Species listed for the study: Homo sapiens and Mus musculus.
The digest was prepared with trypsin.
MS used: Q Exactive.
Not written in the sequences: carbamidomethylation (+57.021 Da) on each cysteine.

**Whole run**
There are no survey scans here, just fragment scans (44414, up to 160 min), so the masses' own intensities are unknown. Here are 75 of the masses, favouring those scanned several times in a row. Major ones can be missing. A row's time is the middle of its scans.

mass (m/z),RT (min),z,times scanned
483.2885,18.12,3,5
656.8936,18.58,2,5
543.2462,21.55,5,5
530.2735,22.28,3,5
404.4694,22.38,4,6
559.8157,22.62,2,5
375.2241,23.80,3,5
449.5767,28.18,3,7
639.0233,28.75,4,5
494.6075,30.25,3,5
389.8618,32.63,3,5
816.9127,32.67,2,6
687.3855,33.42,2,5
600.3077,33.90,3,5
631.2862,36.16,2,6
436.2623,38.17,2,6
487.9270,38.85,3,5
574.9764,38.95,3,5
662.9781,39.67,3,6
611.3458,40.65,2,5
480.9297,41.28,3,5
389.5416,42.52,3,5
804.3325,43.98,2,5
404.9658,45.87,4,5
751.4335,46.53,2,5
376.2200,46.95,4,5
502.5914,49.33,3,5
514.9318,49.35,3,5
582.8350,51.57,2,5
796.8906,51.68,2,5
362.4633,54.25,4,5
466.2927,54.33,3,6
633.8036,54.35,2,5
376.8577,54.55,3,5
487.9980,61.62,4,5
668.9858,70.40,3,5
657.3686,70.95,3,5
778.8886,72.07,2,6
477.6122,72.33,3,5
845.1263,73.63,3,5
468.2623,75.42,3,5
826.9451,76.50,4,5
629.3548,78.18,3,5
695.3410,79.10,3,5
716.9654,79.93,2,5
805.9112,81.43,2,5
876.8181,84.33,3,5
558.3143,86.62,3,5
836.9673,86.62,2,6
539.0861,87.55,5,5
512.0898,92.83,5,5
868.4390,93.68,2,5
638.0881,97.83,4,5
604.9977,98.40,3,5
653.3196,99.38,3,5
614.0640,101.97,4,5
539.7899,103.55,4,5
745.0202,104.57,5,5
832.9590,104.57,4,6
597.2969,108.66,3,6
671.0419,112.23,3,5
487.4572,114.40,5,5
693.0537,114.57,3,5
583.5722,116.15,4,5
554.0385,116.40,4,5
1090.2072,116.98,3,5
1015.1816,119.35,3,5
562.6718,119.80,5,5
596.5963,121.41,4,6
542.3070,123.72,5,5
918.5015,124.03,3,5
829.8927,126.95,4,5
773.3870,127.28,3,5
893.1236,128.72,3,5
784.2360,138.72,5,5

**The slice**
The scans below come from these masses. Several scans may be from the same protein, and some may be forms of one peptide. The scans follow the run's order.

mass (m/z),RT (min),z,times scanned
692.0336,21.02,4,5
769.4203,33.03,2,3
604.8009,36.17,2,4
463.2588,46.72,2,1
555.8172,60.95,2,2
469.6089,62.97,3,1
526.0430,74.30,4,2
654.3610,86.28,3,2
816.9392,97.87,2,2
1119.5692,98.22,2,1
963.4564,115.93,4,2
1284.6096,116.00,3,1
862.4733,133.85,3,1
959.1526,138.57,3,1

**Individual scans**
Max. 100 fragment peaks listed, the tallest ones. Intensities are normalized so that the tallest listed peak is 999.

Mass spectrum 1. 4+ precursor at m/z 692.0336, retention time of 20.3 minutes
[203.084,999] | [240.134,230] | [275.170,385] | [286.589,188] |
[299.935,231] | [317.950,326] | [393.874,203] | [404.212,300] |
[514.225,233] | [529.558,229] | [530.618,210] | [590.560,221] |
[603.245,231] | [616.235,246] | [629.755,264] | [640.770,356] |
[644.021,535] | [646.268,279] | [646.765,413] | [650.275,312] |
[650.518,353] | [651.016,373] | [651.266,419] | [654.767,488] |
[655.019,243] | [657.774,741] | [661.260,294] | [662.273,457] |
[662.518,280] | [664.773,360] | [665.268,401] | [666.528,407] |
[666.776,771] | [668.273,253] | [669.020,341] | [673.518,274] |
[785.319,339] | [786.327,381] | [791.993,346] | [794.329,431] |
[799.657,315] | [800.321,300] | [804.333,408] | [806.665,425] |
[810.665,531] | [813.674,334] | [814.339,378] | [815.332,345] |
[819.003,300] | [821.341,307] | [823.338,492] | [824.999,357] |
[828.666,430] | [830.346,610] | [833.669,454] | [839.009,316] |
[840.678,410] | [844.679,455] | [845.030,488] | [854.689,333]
Putative IDs: no reliable match

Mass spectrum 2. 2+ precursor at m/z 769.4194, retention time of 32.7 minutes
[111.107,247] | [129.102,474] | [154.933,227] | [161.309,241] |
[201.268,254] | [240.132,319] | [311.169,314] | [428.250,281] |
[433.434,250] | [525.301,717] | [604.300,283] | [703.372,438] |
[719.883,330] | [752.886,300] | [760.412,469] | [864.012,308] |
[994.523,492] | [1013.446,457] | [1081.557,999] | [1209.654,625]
Putative IDs:
#1 VTQKSYKVSTSGPR, probability 90%
From: Keratin, type II cytoskeletal 8 (KRT8, P05787) (or a close relative)
Assigned peaks:
  604.30 y6
  703.37 y7 +V
  994.52 y9 +YK
  1081.56 y10 +S
  719.88 y13^2+ +TQK
  1209.65 b11
  311.17 b3-H2O
  760.41 precursor-H2O^2+

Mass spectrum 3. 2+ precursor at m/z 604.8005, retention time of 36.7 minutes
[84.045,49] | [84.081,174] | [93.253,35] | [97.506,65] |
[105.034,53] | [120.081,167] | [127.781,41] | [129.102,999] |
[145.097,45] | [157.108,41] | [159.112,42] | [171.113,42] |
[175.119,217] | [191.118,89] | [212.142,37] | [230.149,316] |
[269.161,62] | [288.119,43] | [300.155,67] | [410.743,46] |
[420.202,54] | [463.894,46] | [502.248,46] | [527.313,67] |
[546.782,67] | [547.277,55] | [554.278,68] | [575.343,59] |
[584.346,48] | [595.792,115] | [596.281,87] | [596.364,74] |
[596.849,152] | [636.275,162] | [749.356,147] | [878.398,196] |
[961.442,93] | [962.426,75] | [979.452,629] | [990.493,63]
Putative IDs:
#1 TKTEISEMNR, probability 99%
From: Keratin, type II cytoskeletal 8 (KRT8, P05787) (or a close relative)
Assigned peaks:
  175.12 y1 +R
  420.20 y3 +MN
  636.28 y5 +SE
  749.36 y6 +I
  878.40 y7 +E
  979.45 y8 +T
  554.28 y9^2+ +K
  230.15 b2 +TK
  157.11 y1-H2O
  961.44 y8-H2O
  962.43 y8-NH3
  212.14 b2-H2O
  595.79 precursor-H2O^2+
  596.28 precursor-NH3^2+
  84.05 imm(E-H2O)
  84.08 imm(K-NH3)

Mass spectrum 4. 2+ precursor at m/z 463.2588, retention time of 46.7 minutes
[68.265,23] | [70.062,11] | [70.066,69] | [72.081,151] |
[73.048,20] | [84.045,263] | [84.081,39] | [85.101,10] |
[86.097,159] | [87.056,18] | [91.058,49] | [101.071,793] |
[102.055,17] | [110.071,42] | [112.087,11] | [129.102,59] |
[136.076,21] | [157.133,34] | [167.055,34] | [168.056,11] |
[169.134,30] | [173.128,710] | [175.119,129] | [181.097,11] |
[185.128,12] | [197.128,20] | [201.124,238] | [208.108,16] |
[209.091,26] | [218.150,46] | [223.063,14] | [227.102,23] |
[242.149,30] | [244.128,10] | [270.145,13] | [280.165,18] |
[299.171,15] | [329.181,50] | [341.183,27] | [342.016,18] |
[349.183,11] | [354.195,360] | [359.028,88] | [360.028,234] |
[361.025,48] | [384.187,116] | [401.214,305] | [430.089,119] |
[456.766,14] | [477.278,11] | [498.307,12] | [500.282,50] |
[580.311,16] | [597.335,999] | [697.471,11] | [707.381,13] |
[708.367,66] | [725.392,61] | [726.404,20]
Putative IDs:
#1 SLQPVPER, probability 98%
From: Xaa-Pro aminopeptidase 3 (XPNPEP3, Q9NQH7)
Assigned peaks:
  175.12 y1 +R
  401.21 y3 +PE
  500.28 y4 +V
  597.34 y5 +P
  299.17 y5^2+
  725.39 y6 +Q
  201.12 b2 +SL
  329.18 b3 +Q
  384.19 y3-NH3
  580.31 y5-NH3
  707.38 y6-H2O
  708.37 y6-NH3
  354.20 y6-H2O^2+
  173.13 a2
  169.13 internal PV-CO
  197.13 internal PV
  209.09 internal PE-H2O
  227.10 internal PE
  242.15 internal LQ
  70.07 imm(P)
  72.08 imm(V)
  84.05 imm(E-H2O)
  86.10 imm(L/I)
  101.07 imm(Q)
  102.06 imm(E)
  112.09 imm(R-NH3)

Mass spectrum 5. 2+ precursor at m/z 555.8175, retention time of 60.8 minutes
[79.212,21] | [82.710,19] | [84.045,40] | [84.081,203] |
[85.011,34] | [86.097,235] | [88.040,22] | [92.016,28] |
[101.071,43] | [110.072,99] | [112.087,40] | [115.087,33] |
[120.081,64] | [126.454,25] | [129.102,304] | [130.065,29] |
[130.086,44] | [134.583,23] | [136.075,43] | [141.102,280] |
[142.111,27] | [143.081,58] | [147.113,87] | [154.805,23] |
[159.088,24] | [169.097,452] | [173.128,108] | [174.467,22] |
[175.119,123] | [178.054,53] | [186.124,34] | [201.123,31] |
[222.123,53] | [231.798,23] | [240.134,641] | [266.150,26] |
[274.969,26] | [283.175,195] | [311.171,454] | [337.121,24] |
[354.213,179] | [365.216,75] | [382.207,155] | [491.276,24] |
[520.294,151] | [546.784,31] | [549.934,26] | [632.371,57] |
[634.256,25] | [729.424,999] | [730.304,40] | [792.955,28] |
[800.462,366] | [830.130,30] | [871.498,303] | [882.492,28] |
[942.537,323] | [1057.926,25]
Putative IDs:
#1 APAAAPSSLAVR, probability 99%
From: Small integral membrane protein 10-like protein 1 (SMIM10L1, P0DMW3)
Assigned peaks:
  175.12 y1 +R
  632.37 y6
  729.42 y7 +P
  365.22 y7^2+
  800.46 y8 +A
  871.50 y9 +A
  942.54 y10 +A
  520.29 y11^2+ +P
  169.10 b2 +AP
  240.13 b3 +A
  311.17 b4 +A
  382.21 b5 +A
  222.12 b3-H2O
  141.10 a2
  283.18 a4
  354.21 a5
  115.09 internal AA-CO
  143.08 internal AA
  173.13 internal SL-CO
  201.12 internal SL
  86.10 imm(L/I)
  112.09 imm(R-NH3)

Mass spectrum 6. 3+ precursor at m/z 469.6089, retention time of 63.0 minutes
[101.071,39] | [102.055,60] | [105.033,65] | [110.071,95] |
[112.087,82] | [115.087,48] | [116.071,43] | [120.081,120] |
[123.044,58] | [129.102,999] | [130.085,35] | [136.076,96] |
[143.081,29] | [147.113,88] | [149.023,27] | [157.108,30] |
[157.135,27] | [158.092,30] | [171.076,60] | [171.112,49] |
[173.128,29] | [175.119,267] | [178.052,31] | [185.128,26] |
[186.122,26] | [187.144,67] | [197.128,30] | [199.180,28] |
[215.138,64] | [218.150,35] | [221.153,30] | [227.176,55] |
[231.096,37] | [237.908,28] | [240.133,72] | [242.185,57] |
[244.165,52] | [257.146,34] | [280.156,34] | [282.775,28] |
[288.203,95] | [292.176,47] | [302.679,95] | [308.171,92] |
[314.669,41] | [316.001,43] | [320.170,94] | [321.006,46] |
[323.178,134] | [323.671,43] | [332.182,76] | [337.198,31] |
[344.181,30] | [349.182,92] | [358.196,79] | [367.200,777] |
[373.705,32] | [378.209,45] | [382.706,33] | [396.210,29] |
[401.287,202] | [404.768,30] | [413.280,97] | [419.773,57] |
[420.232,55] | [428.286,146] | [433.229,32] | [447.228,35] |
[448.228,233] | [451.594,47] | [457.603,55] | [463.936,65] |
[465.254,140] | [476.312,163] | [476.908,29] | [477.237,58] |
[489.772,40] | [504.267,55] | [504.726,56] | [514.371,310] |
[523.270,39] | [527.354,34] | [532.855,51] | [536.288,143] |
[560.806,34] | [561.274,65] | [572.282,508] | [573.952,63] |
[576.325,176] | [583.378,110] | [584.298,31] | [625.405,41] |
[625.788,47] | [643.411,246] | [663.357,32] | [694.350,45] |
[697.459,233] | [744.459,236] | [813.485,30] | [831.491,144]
Putative IDs:
#1 RYQKSTELLIR, probability 99%
From: Histone H3.1 (H3C1, P68431) (or a close relative)
Assigned peaks:
  175.12 y1 +R
  288.20 y2 +I
  401.29 y3 +L
  514.37 y4 +L
  643.41 y5 +E
  744.46 y6 +T
  831.49 y7 +S
  320.17 b2 +RY
  448.23 b3 +Q
  576.33 b4 +K
  663.36 b5 +S
  332.18 b5^2+
  382.71 b6^2+ +T
  447.23 b7^2+ +E
  157.11 y1-H2O
  158.09 y1-NH3
  625.41 y5-H2O
  813.49 y7-H2O
  280.16 b4-NH3^2+
  323.18 b5-H2O^2+
  323.67 b5-NH3^2+
  292.18 a2
  420.23 a3
  463.94 precursor-NH3^3+
  344.18 internal TEL
  101.07 imm(Q)
  102.06 imm(E)
  112.09 imm(R-NH3)
  136.08 imm(Y)

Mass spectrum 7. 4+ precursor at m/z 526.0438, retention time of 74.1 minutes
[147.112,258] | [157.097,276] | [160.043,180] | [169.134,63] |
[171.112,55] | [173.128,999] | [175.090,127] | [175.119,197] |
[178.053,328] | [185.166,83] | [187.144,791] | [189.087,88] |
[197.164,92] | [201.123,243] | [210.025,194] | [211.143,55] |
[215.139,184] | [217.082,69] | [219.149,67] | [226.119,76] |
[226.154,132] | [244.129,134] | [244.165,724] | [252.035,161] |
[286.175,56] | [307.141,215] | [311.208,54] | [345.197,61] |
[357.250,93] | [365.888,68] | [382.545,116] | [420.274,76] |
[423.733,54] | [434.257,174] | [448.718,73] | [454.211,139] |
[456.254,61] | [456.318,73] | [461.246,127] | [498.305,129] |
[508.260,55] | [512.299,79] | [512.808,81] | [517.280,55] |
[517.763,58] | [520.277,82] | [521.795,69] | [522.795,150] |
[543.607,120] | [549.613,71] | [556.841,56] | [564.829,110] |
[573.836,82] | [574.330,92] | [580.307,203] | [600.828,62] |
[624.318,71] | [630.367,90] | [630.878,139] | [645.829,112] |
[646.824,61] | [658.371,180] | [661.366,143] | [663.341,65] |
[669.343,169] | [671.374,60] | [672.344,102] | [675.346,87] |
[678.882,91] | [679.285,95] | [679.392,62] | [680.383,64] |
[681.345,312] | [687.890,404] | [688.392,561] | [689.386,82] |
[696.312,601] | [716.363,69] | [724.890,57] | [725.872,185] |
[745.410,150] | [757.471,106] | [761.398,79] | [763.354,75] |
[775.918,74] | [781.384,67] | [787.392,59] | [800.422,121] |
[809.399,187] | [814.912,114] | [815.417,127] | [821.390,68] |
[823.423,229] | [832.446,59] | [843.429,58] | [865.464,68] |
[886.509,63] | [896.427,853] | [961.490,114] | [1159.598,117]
Putative IDs:
#1 KIETRDGKLVSESSDVLPK, probability 99%
From: Keratin, type II cytoskeletal 8 (KRT8, P05787) (or a close relative)
Assigned peaks:
  147.11 y1 +K
  244.17 y2 +P
  357.25 y3 +L
  456.32 y4 +V
  286.18 y5^2+ +D
  658.37 y6 +S
  745.41 y7 +S
  961.49 y9 +SE
  800.42 b7
  678.88 b12^2+
  823.42 b15^2+ +SSD
  226.15 y2-H2O
  671.37 y13-NH3^2+
  456.25 b8-NH3^2+
  512.30 b9-H2O^2+
  814.91 b15-NH3^2+
  521.80 precursor-NH3^4+
  815.42 b15-NH3^2+ isotope

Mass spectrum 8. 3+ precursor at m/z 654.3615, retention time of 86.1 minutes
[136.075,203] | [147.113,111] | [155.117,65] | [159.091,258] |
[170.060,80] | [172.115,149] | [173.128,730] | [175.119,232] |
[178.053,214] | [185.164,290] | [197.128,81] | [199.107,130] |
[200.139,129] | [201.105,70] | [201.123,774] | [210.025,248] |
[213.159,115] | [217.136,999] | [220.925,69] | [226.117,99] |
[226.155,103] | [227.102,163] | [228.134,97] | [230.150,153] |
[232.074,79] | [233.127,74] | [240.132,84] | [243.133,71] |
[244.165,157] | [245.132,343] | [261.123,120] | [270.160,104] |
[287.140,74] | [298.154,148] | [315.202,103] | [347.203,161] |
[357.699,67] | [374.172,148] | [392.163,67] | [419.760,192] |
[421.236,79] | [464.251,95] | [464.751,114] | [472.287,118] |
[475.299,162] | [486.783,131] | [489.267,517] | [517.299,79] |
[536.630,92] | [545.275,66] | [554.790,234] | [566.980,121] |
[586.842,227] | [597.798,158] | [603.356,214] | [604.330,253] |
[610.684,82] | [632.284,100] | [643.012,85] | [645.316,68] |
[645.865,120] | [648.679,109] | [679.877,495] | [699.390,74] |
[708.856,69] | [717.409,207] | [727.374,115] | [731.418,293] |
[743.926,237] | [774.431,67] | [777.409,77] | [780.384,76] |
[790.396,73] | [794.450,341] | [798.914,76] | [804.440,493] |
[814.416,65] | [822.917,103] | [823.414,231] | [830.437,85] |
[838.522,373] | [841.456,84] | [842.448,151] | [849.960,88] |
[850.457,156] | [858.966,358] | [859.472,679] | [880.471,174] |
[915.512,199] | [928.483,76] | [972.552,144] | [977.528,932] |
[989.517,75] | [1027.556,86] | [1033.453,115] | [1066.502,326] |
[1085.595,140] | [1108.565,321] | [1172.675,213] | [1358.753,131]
Putative IDs:
#1 MLETKWSLLQQQKTAR, probability 99%
From: Keratin, type II cytoskeletal 8 (KRT8, P05787) (or a close relative)
Assigned peaks:
  175.12 y1 +R
  347.20 y3 +TA
  475.30 y4 +K
  603.36 y5 +Q
  731.42 y6 +Q
  859.47 y7 +Q
  972.55 y8 +L
  486.78 y8^2+
  1172.68 y10 +SL
  586.84 y10^2+
  1358.75 y11 +W
  679.88 y11^2+
  743.93 y12^2+ +K
  794.45 y13^2+ +T
  858.97 y14^2+ +E
  915.51 y15^2+ +L
  245.13 b2 +ML
  374.17 b3 +E
  989.52 b8
  357.70 y6-NH3^2+
  841.46 y7-H2O
  842.45 y7-NH3
  421.24 y7-H2O^2+
  850.46 y14-NH3^2+
  217.14 a2
  648.68 precursor-NH3^3+
  545.28 internal ETKW
  159.09 imm(W)

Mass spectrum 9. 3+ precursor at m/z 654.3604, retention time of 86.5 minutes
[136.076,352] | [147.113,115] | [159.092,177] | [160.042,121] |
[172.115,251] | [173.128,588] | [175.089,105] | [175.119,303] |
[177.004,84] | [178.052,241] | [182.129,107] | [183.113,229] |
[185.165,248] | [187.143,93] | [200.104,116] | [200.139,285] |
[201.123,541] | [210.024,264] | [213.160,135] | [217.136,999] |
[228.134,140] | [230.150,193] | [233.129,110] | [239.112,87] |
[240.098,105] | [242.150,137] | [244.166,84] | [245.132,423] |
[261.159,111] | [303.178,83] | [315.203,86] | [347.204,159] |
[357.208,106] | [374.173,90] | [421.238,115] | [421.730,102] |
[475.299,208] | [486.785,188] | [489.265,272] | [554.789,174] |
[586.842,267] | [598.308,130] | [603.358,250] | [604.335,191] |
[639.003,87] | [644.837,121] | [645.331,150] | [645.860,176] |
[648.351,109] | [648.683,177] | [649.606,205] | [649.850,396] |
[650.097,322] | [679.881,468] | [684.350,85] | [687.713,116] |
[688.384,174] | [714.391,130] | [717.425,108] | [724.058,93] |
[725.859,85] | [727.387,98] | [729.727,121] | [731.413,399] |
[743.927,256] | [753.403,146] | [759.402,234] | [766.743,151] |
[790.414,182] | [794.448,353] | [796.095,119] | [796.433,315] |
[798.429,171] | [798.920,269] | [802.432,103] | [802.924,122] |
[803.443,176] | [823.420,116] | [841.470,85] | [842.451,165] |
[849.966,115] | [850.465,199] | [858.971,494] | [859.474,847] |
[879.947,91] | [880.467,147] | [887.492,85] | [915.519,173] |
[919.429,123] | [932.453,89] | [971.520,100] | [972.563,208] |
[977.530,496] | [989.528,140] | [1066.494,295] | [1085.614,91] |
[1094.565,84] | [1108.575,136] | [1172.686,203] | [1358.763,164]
Same precursor as scan 8 and at about the same time. Recurring here: that scan's y10, y10^2+, y11, y11^2+, y12^2+, y13^2+, y14^2+ and y15^2+.
Putative IDs:
#1 MLETKWSLLQQQKTAR, probability 99%
From: Keratin, type II cytoskeletal 8 (KRT8, P05787) (or a close relative)
Assigned peaks:
  175.12 y1 +R
  347.20 y3 +TA
  475.30 y4 +K
  603.36 y5 +Q
  731.41 y6 +Q
  859.47 y7 +Q
  972.56 y8 +L
  486.79 y8^2+
  1172.69 y10 +SL
  586.84 y10^2+
  1358.76 y11 +W
  679.88 y11^2+
  743.93 y12^2+ +K
  794.45 y13^2+ +T
  858.97 y14^2+ +E
  915.52 y15^2+ +L
  245.13 b2 +ML
  374.17 b3 +E
  989.53 b8
  714.39 y6-NH3
  357.21 y6-H2O^2+
  841.47 y7-H2O
  842.45 y7-NH3
  421.24 y7-H2O^2+
  421.73 y7-NH3^2+
  849.97 y14-H2O^2+
  850.47 y14-NH3^2+
  971.52 b8-H2O
  798.92 b13-H2O^2+
  217.14 a2
  648.35 precursor-H2O^3+
  648.68 precursor-NH3^3+
  173.13 internal SL-CO
  183.11 internal SL-H2O
  201.12 internal SL
  230.15 internal TK
  242.15 internal LQ
  159.09 imm(W)

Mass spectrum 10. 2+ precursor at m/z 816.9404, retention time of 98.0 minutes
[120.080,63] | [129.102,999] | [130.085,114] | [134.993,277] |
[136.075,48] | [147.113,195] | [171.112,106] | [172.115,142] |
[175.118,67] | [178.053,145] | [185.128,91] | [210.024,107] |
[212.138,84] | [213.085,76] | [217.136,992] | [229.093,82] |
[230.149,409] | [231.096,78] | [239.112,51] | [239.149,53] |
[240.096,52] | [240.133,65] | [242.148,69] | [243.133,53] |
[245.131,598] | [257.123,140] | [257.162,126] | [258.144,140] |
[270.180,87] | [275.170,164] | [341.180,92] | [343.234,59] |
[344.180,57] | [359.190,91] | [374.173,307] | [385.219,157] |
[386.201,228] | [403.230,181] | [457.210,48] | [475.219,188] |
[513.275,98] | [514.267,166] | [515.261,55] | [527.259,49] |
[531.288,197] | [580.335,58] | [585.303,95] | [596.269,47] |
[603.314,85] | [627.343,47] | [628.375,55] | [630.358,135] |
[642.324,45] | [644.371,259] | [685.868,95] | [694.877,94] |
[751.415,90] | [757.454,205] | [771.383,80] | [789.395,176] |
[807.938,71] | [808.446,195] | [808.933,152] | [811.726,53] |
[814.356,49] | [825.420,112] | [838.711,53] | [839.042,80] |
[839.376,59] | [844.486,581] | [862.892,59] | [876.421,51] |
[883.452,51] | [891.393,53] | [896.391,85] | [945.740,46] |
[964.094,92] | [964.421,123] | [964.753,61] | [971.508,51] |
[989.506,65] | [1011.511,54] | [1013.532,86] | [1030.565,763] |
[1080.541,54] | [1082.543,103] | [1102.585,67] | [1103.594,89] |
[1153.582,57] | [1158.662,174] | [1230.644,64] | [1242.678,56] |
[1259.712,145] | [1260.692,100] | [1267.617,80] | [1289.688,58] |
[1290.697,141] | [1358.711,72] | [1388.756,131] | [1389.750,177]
Against scan 9, this peptide measures about 328.19 Da lighter. Recurring here: scan 9's b2, b3 and b8. Moved by the same mass: scan 9's y5 to 275.17 (y2 here), y6 to 403.23 (y3 here), y7 to 531.29 (y4 here), y8 to 644.37 (y5 here), y10 to 844.49 (y7 here).
Putative IDs:
#1 MLETKWSLLQQQK, probability 99%
From: Keratin, type II cytoskeletal 8 (KRT8, P05787) (or a close relative)
Assigned peaks:
  147.11 y1 +K
  275.17 y2 +Q
  403.23 y3 +Q
  531.29 y4 +Q
  644.37 y5 +L
  757.45 y6 +L
  844.49 y7 +S
  1030.57 y8 +W
  1158.66 y9 +K
  1259.71 y10 +T
  630.36 y10^2+
  1388.76 y11 +E
  694.88 y11^2+
  751.42 y12^2+ +L
  245.13 b2 +ML
  374.17 b3 +E
  475.22 b4 +T
  603.31 b5 +K
  789.40 b6 +W
  876.42 b7 +S
  989.51 b8 +L
  1102.59 b9 +L
  1230.64 b10 +Q
  1358.71 b11 +Q
  129.10 y1-H2O
  130.09 y1-NH3
  257.16 y2-H2O
  258.14 y2-NH3
  385.22 y3-H2O
  386.20 y3-NH3
  513.28 y4-H2O
  514.27 y4-NH3
  627.34 y5-NH3
  1013.53 y8-NH3
  1242.68 y10-NH3
  685.87 y11-H2O^2+
  457.21 b4-H2O
  585.30 b5-H2O
  771.38 b6-H2O
  971.51 b8-H2O
  217.14 a2
  807.94 precursor-H2O^2+
  212.14 internal TK-H2O
  213.09 internal ET-H2O
  230.15 internal TK
  231.10 internal ET
  242.15 internal LQ
  243.13 internal LE
  257.12 internal QQ
  341.18 internal ETK-H2O
  344.18 internal LET
  359.19 internal ETK
  1103.59 b9 isotope
  1389.75 y11 isotope

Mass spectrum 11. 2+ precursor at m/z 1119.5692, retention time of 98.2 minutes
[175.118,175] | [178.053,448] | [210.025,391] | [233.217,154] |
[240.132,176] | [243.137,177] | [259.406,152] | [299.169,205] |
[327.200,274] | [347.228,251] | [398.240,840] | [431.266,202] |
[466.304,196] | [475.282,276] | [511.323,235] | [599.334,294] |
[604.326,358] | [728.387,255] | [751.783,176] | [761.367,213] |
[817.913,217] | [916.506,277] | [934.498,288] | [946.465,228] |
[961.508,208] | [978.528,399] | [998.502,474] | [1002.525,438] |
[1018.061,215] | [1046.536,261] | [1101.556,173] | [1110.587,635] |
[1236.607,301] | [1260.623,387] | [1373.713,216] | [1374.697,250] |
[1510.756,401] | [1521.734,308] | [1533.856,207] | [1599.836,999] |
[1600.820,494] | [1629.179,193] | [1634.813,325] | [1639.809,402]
Putative IDs:
#1 LEEKVEHLEEGPMIEQLSK, probability 99%
From: Large ribosomal subunit protein mL42 (MRPL42, Q9Y6G3)
Assigned peaks:
  347.23 y3 +LSK
  475.28 y4 +Q
  604.33 y5 +E
  1002.53 y9
  1260.62 y11 +EE
  1373.71 y12 +L
  1510.76 y13 +H
  1639.81 y14 +E
  998.50 y17^2+ +EKV
  243.14 b2 +LE
  599.33 b5 +EKV
  728.39 b6 +E
  978.53 b8 +HL
  1236.61 b10 +EE
  1521.73 b13 +GPM
  761.37 b13^2+
  1634.81 b14 +I
  817.91 b14^2+
  946.47 b16^2+ +EQ
  1046.54 b18^2+ +LS
  961.51 b8-NH3
  1110.59 precursor-H2O^2+

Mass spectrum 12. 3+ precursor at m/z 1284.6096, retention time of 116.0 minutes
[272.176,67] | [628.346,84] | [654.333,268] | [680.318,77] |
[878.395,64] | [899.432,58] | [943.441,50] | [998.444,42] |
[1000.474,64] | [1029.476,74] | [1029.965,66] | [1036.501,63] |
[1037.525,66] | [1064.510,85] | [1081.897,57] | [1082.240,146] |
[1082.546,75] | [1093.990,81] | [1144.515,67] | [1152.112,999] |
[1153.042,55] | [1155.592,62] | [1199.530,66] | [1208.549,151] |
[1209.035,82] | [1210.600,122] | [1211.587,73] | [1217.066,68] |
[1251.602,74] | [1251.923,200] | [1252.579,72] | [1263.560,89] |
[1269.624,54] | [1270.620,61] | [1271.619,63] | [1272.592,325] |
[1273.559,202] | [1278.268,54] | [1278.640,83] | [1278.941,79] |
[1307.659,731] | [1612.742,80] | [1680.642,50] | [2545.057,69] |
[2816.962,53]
Putative IDs:
#1 WIDAQREKQDLGEEETEETQQPPLGGEEPTWPK via the M+1 peak, probability 90%
From: Mitochondrial inner membrane m-AAA protease component paraplegin (SPG7, Q9UQ90)
Assigned peaks:
  628.35 y5
  943.44 y8 +GEE
  1000.47 y9 +G
  1210.60 y11 +PL
  1307.66 y12 +P
  654.33 y12^2+
  899.43 b7
  1155.59 b9 +KQ
  1270.62 b10 +D
  1029.48 b17^2+
  1093.99 b18^2+ +E
  1144.52 b19^2+ +T
  1208.55 b20^2+ +Q
  1272.59 b21^2+ +Q
  1199.53 b20-H2O^2+
  1263.56 b21-H2O^2+
  272.18 a2
  1278.27 precursor-H2O^3+
  1271.62 b10 isotope

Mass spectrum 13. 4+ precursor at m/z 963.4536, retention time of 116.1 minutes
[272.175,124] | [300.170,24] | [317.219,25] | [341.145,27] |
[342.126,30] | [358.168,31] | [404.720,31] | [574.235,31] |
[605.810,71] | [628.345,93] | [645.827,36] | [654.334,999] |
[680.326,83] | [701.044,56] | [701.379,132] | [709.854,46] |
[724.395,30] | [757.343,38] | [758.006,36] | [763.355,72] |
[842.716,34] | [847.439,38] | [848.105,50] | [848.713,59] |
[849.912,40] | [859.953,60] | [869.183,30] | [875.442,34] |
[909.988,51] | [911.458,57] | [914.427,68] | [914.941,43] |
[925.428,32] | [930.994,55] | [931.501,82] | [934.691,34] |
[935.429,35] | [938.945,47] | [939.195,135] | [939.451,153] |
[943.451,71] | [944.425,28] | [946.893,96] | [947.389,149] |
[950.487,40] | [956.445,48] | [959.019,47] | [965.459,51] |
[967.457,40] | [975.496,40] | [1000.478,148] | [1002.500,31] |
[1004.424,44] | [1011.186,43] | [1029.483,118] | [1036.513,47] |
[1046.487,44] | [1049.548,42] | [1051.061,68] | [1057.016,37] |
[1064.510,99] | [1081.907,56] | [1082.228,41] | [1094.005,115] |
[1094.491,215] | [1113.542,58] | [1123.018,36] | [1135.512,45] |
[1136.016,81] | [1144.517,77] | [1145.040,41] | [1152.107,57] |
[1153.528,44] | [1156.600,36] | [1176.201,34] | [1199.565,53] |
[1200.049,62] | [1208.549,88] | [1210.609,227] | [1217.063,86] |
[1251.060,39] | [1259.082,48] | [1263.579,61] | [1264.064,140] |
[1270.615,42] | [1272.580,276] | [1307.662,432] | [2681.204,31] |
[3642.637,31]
Putative IDs:
#1 WIDAQREKQDLGEEETEETQQPPLGGEEPTWPK, probability 90%
From: Mitochondrial inner membrane m-AAA protease component paraplegin (SPG7, Q9UQ90)
Assigned peaks:
  628.35 y5
  943.45 y8 +GEE
  1000.48 y9 +G
  1113.54 y10 +L
  1210.61 y11 +P
  605.81 y11^2+
  1307.66 y12 +P
  654.33 y12^2+
  300.17 b2 +WI
  1270.62 b10
  849.91 b14^2+
  914.43 b15^2+ +E
  1029.48 b17^2+ +TE
  1094.01 b18^2+ +E
  1144.52 b19^2+ +T
  763.36 b19^3+
  1208.55 b20^2+ +Q
  1272.58 b21^2+ +Q
  848.71 b21^3+
  645.83 y12-NH3^2+
  709.85 y13-NH3^2+
  956.45 b16-NH3^2+
  1135.51 b19-H2O^2+
  1136.02 b19-NH3^2+
  1200.05 b20-NH3^2+
  1263.58 b21-H2O^2+
  1264.06 b21-NH3^2+
  272.18 a2

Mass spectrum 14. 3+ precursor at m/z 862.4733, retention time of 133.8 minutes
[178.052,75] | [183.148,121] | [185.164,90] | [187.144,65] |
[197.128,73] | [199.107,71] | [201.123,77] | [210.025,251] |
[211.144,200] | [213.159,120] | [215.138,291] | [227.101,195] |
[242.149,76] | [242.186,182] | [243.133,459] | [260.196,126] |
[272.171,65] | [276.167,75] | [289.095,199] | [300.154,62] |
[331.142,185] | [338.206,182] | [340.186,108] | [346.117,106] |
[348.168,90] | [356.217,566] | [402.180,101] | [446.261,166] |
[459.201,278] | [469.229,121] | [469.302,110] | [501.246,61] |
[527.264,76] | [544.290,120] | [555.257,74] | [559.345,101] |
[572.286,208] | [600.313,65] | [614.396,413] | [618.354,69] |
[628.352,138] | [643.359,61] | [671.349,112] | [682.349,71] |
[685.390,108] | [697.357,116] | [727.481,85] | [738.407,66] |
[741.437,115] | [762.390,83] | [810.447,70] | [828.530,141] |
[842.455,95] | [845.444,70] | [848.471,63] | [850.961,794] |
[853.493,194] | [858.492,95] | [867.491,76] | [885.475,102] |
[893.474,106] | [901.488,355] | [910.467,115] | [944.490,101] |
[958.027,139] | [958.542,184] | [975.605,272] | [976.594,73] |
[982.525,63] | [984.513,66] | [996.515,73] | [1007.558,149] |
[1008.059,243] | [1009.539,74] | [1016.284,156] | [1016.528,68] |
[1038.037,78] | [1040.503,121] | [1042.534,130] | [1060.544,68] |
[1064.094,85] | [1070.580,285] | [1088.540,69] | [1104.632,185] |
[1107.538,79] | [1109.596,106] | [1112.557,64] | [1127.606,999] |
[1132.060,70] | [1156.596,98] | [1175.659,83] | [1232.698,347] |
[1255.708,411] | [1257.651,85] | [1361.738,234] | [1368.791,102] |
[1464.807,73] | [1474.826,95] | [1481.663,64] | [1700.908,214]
Putative IDs:
#1 LGCQIVLTPELEGAEFTLPKITR, probability 99%
From: Ferredoxin-2, mitochondrial (FDX2, Q6P4F2)
Assigned peaks:
  276.17 y2 +TR
  614.40 y5 +PKI
  727.48 y6 +L
  828.53 y7 +T
  975.61 y8 +F
  1104.63 y9 +E
  1175.66 y10 +A
  1232.70 y11 +G
  1361.74 y12 +E
  1474.83 y13 +L
  1700.91 y15 +PE
  850.96 y15^2+
  901.49 y16^2+ +T
  958.03 y17^2+ +L
  1007.56 y18^2+ +V
  1064.09 y19^2+ +I
  331.14 b3 +LGC
  459.20 b4 +Q
  572.29 b5 +I
  671.35 b6 +V
  885.48 b8 +LT
  982.53 b9 +P
  842.46 y15-NH3^2+
  555.26 b5-NH3
  867.49 b8-H2O
  544.29 a5
  643.36 a6
  300.15 internal LEG
  340.19 internal PEL
  346.12 internal GCQ
  402.18 internal CQI
  469.23 internal PELE
  501.25 internal CQIV
  1008.06 y18^2+ isotope

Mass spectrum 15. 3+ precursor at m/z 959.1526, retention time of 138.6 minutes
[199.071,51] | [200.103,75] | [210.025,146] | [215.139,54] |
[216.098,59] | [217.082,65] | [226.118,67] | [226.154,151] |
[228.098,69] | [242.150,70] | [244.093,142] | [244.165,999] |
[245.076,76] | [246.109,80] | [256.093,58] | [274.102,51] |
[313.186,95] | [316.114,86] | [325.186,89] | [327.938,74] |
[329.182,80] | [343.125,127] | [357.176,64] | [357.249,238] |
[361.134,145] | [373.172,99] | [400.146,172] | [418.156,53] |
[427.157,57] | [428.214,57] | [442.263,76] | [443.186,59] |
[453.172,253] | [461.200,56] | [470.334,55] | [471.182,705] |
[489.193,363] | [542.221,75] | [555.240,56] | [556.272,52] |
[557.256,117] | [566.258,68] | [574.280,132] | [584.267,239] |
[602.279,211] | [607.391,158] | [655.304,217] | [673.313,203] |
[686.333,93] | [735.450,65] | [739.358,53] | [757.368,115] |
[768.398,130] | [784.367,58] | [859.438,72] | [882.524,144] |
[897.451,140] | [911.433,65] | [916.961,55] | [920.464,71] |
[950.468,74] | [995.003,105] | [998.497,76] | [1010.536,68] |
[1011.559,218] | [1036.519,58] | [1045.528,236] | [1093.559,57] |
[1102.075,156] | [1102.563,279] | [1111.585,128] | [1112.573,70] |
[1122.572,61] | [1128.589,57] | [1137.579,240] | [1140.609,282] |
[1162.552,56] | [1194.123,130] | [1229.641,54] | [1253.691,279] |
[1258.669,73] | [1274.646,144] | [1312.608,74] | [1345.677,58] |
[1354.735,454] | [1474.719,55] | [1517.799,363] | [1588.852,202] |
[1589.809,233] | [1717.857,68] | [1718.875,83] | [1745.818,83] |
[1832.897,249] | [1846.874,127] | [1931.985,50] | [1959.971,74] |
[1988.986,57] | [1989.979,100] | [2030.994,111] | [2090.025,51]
Putative IDs:
#1 SGTDGAIALTGVDEAYTLEEFQHLLPK, probability 99%
From: Xaa-Pro aminopeptidase 3 (XPNPEP3, Q9NQH7)
Assigned peaks:
  244.17 y2 +PK
  357.25 y3 +L
  470.33 y4 +L
  607.39 y5 +H
  735.45 y6 +Q
  882.52 y7 +F
  1011.56 y8 +E
  1140.61 y9 +E
  1253.69 y10 +L
  1354.74 y11 +T
  1517.80 y12 +Y
  1588.85 y13 +A
  1717.86 y14 +E
  859.44 y14^2+
  1832.90 y15 +D
  916.96 y15^2+
  1931.99 y16 +V
  1988.99 y17 +G
  995.00 y17^2+
  2090.03 y18 +T
  1045.53 y18^2+
  1102.08 y19^2+ +L
  1137.58 y20^2+ +A
  1194.12 y21^2+ +I
  1229.64 y22^2+ +A
  246.11 b3 +SGT
  361.13 b4 +D
  418.16 b5 +G
  489.19 b6 +A
  602.28 b7 +I
  673.31 b8 +A
  226.15 y2-H2O
  1036.52 y18-H2O^2+
  1093.56 y19-NH3^2+
  1128.59 y20-H2O^2+
  228.10 b3-H2O
  343.13 b4-H2O
  400.15 b5-H2O
  471.18 b6-H2O
  584.27 b7-H2O
  655.30 b8-H2O
  768.40 b9-H2O
  1846.87 b19-H2O
  461.20 a6
  574.28 a7
  199.07 internal TD-H2O
  215.14 internal LT
  217.08 internal TD
  242.15 internal GAI
  244.09 internal DGA
  245.08 internal DE
  256.09 internal GTD-H2O
  274.10 internal GTD
  313.19 internal GAIA
  316.11 internal DEA
  357.18 internal DGAI
  373.17 internal TGVD
  1989.98 y17 isotope

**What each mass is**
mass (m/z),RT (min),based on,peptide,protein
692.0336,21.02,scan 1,unlabelled,-
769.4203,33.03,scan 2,VTQKSYKVSTSGPR,KRT8 (or a close relative)
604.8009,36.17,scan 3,TKTEISEMNR,KRT8 (or a close relative)
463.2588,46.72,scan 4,SLQPVPER,XPNPEP3
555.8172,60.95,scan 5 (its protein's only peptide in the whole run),APAAAPSSLAVR,SMIM10L1 (rests on one peptide)
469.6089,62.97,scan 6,RYQKSTELLIR,H3C1 (or a close relative)
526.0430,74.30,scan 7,KIETRDGKLVSESSDVLPK,KRT8 (or a close relative)
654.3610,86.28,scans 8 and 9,MLETKWSLLQQQKTAR,KRT8 (or a close relative)
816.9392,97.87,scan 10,MLETKWSLLQQQK,KRT8 (or a close relative)
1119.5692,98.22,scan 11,LEEKVEHLEEGPMIEQLSK,MRPL42
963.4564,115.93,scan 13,WIDAQREKQDLGEEETEETQQPPLGGEEPTWPK,SPG7
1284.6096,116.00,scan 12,WIDAQREKQDLGEEETEETQQPPLGGEEPTWPK via the M+1 peak,SPG7
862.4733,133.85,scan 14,LGCQIVLTPELEGAEFTLPKITR,FDX2
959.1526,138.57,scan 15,SGTDGAIALTGVDEAYTLEEFQHLLPK,XPNPEP3

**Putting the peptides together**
- Scans 2, 3, 7, 8, 9 and 10: 5 peptides of Keratin, type II cytoskeletal 8 (KRT8, P05787). These scans cover residues 5-18, 118-133, 303-312 and 465-483 of its 483 residues.
- Scans 4 and 15: 2 peptides of Xaa-Pro aminopeptidase 3 (XPNPEP3, Q9NQH7). These scans cover residues 32-39 and 168-194 of its 507 residues.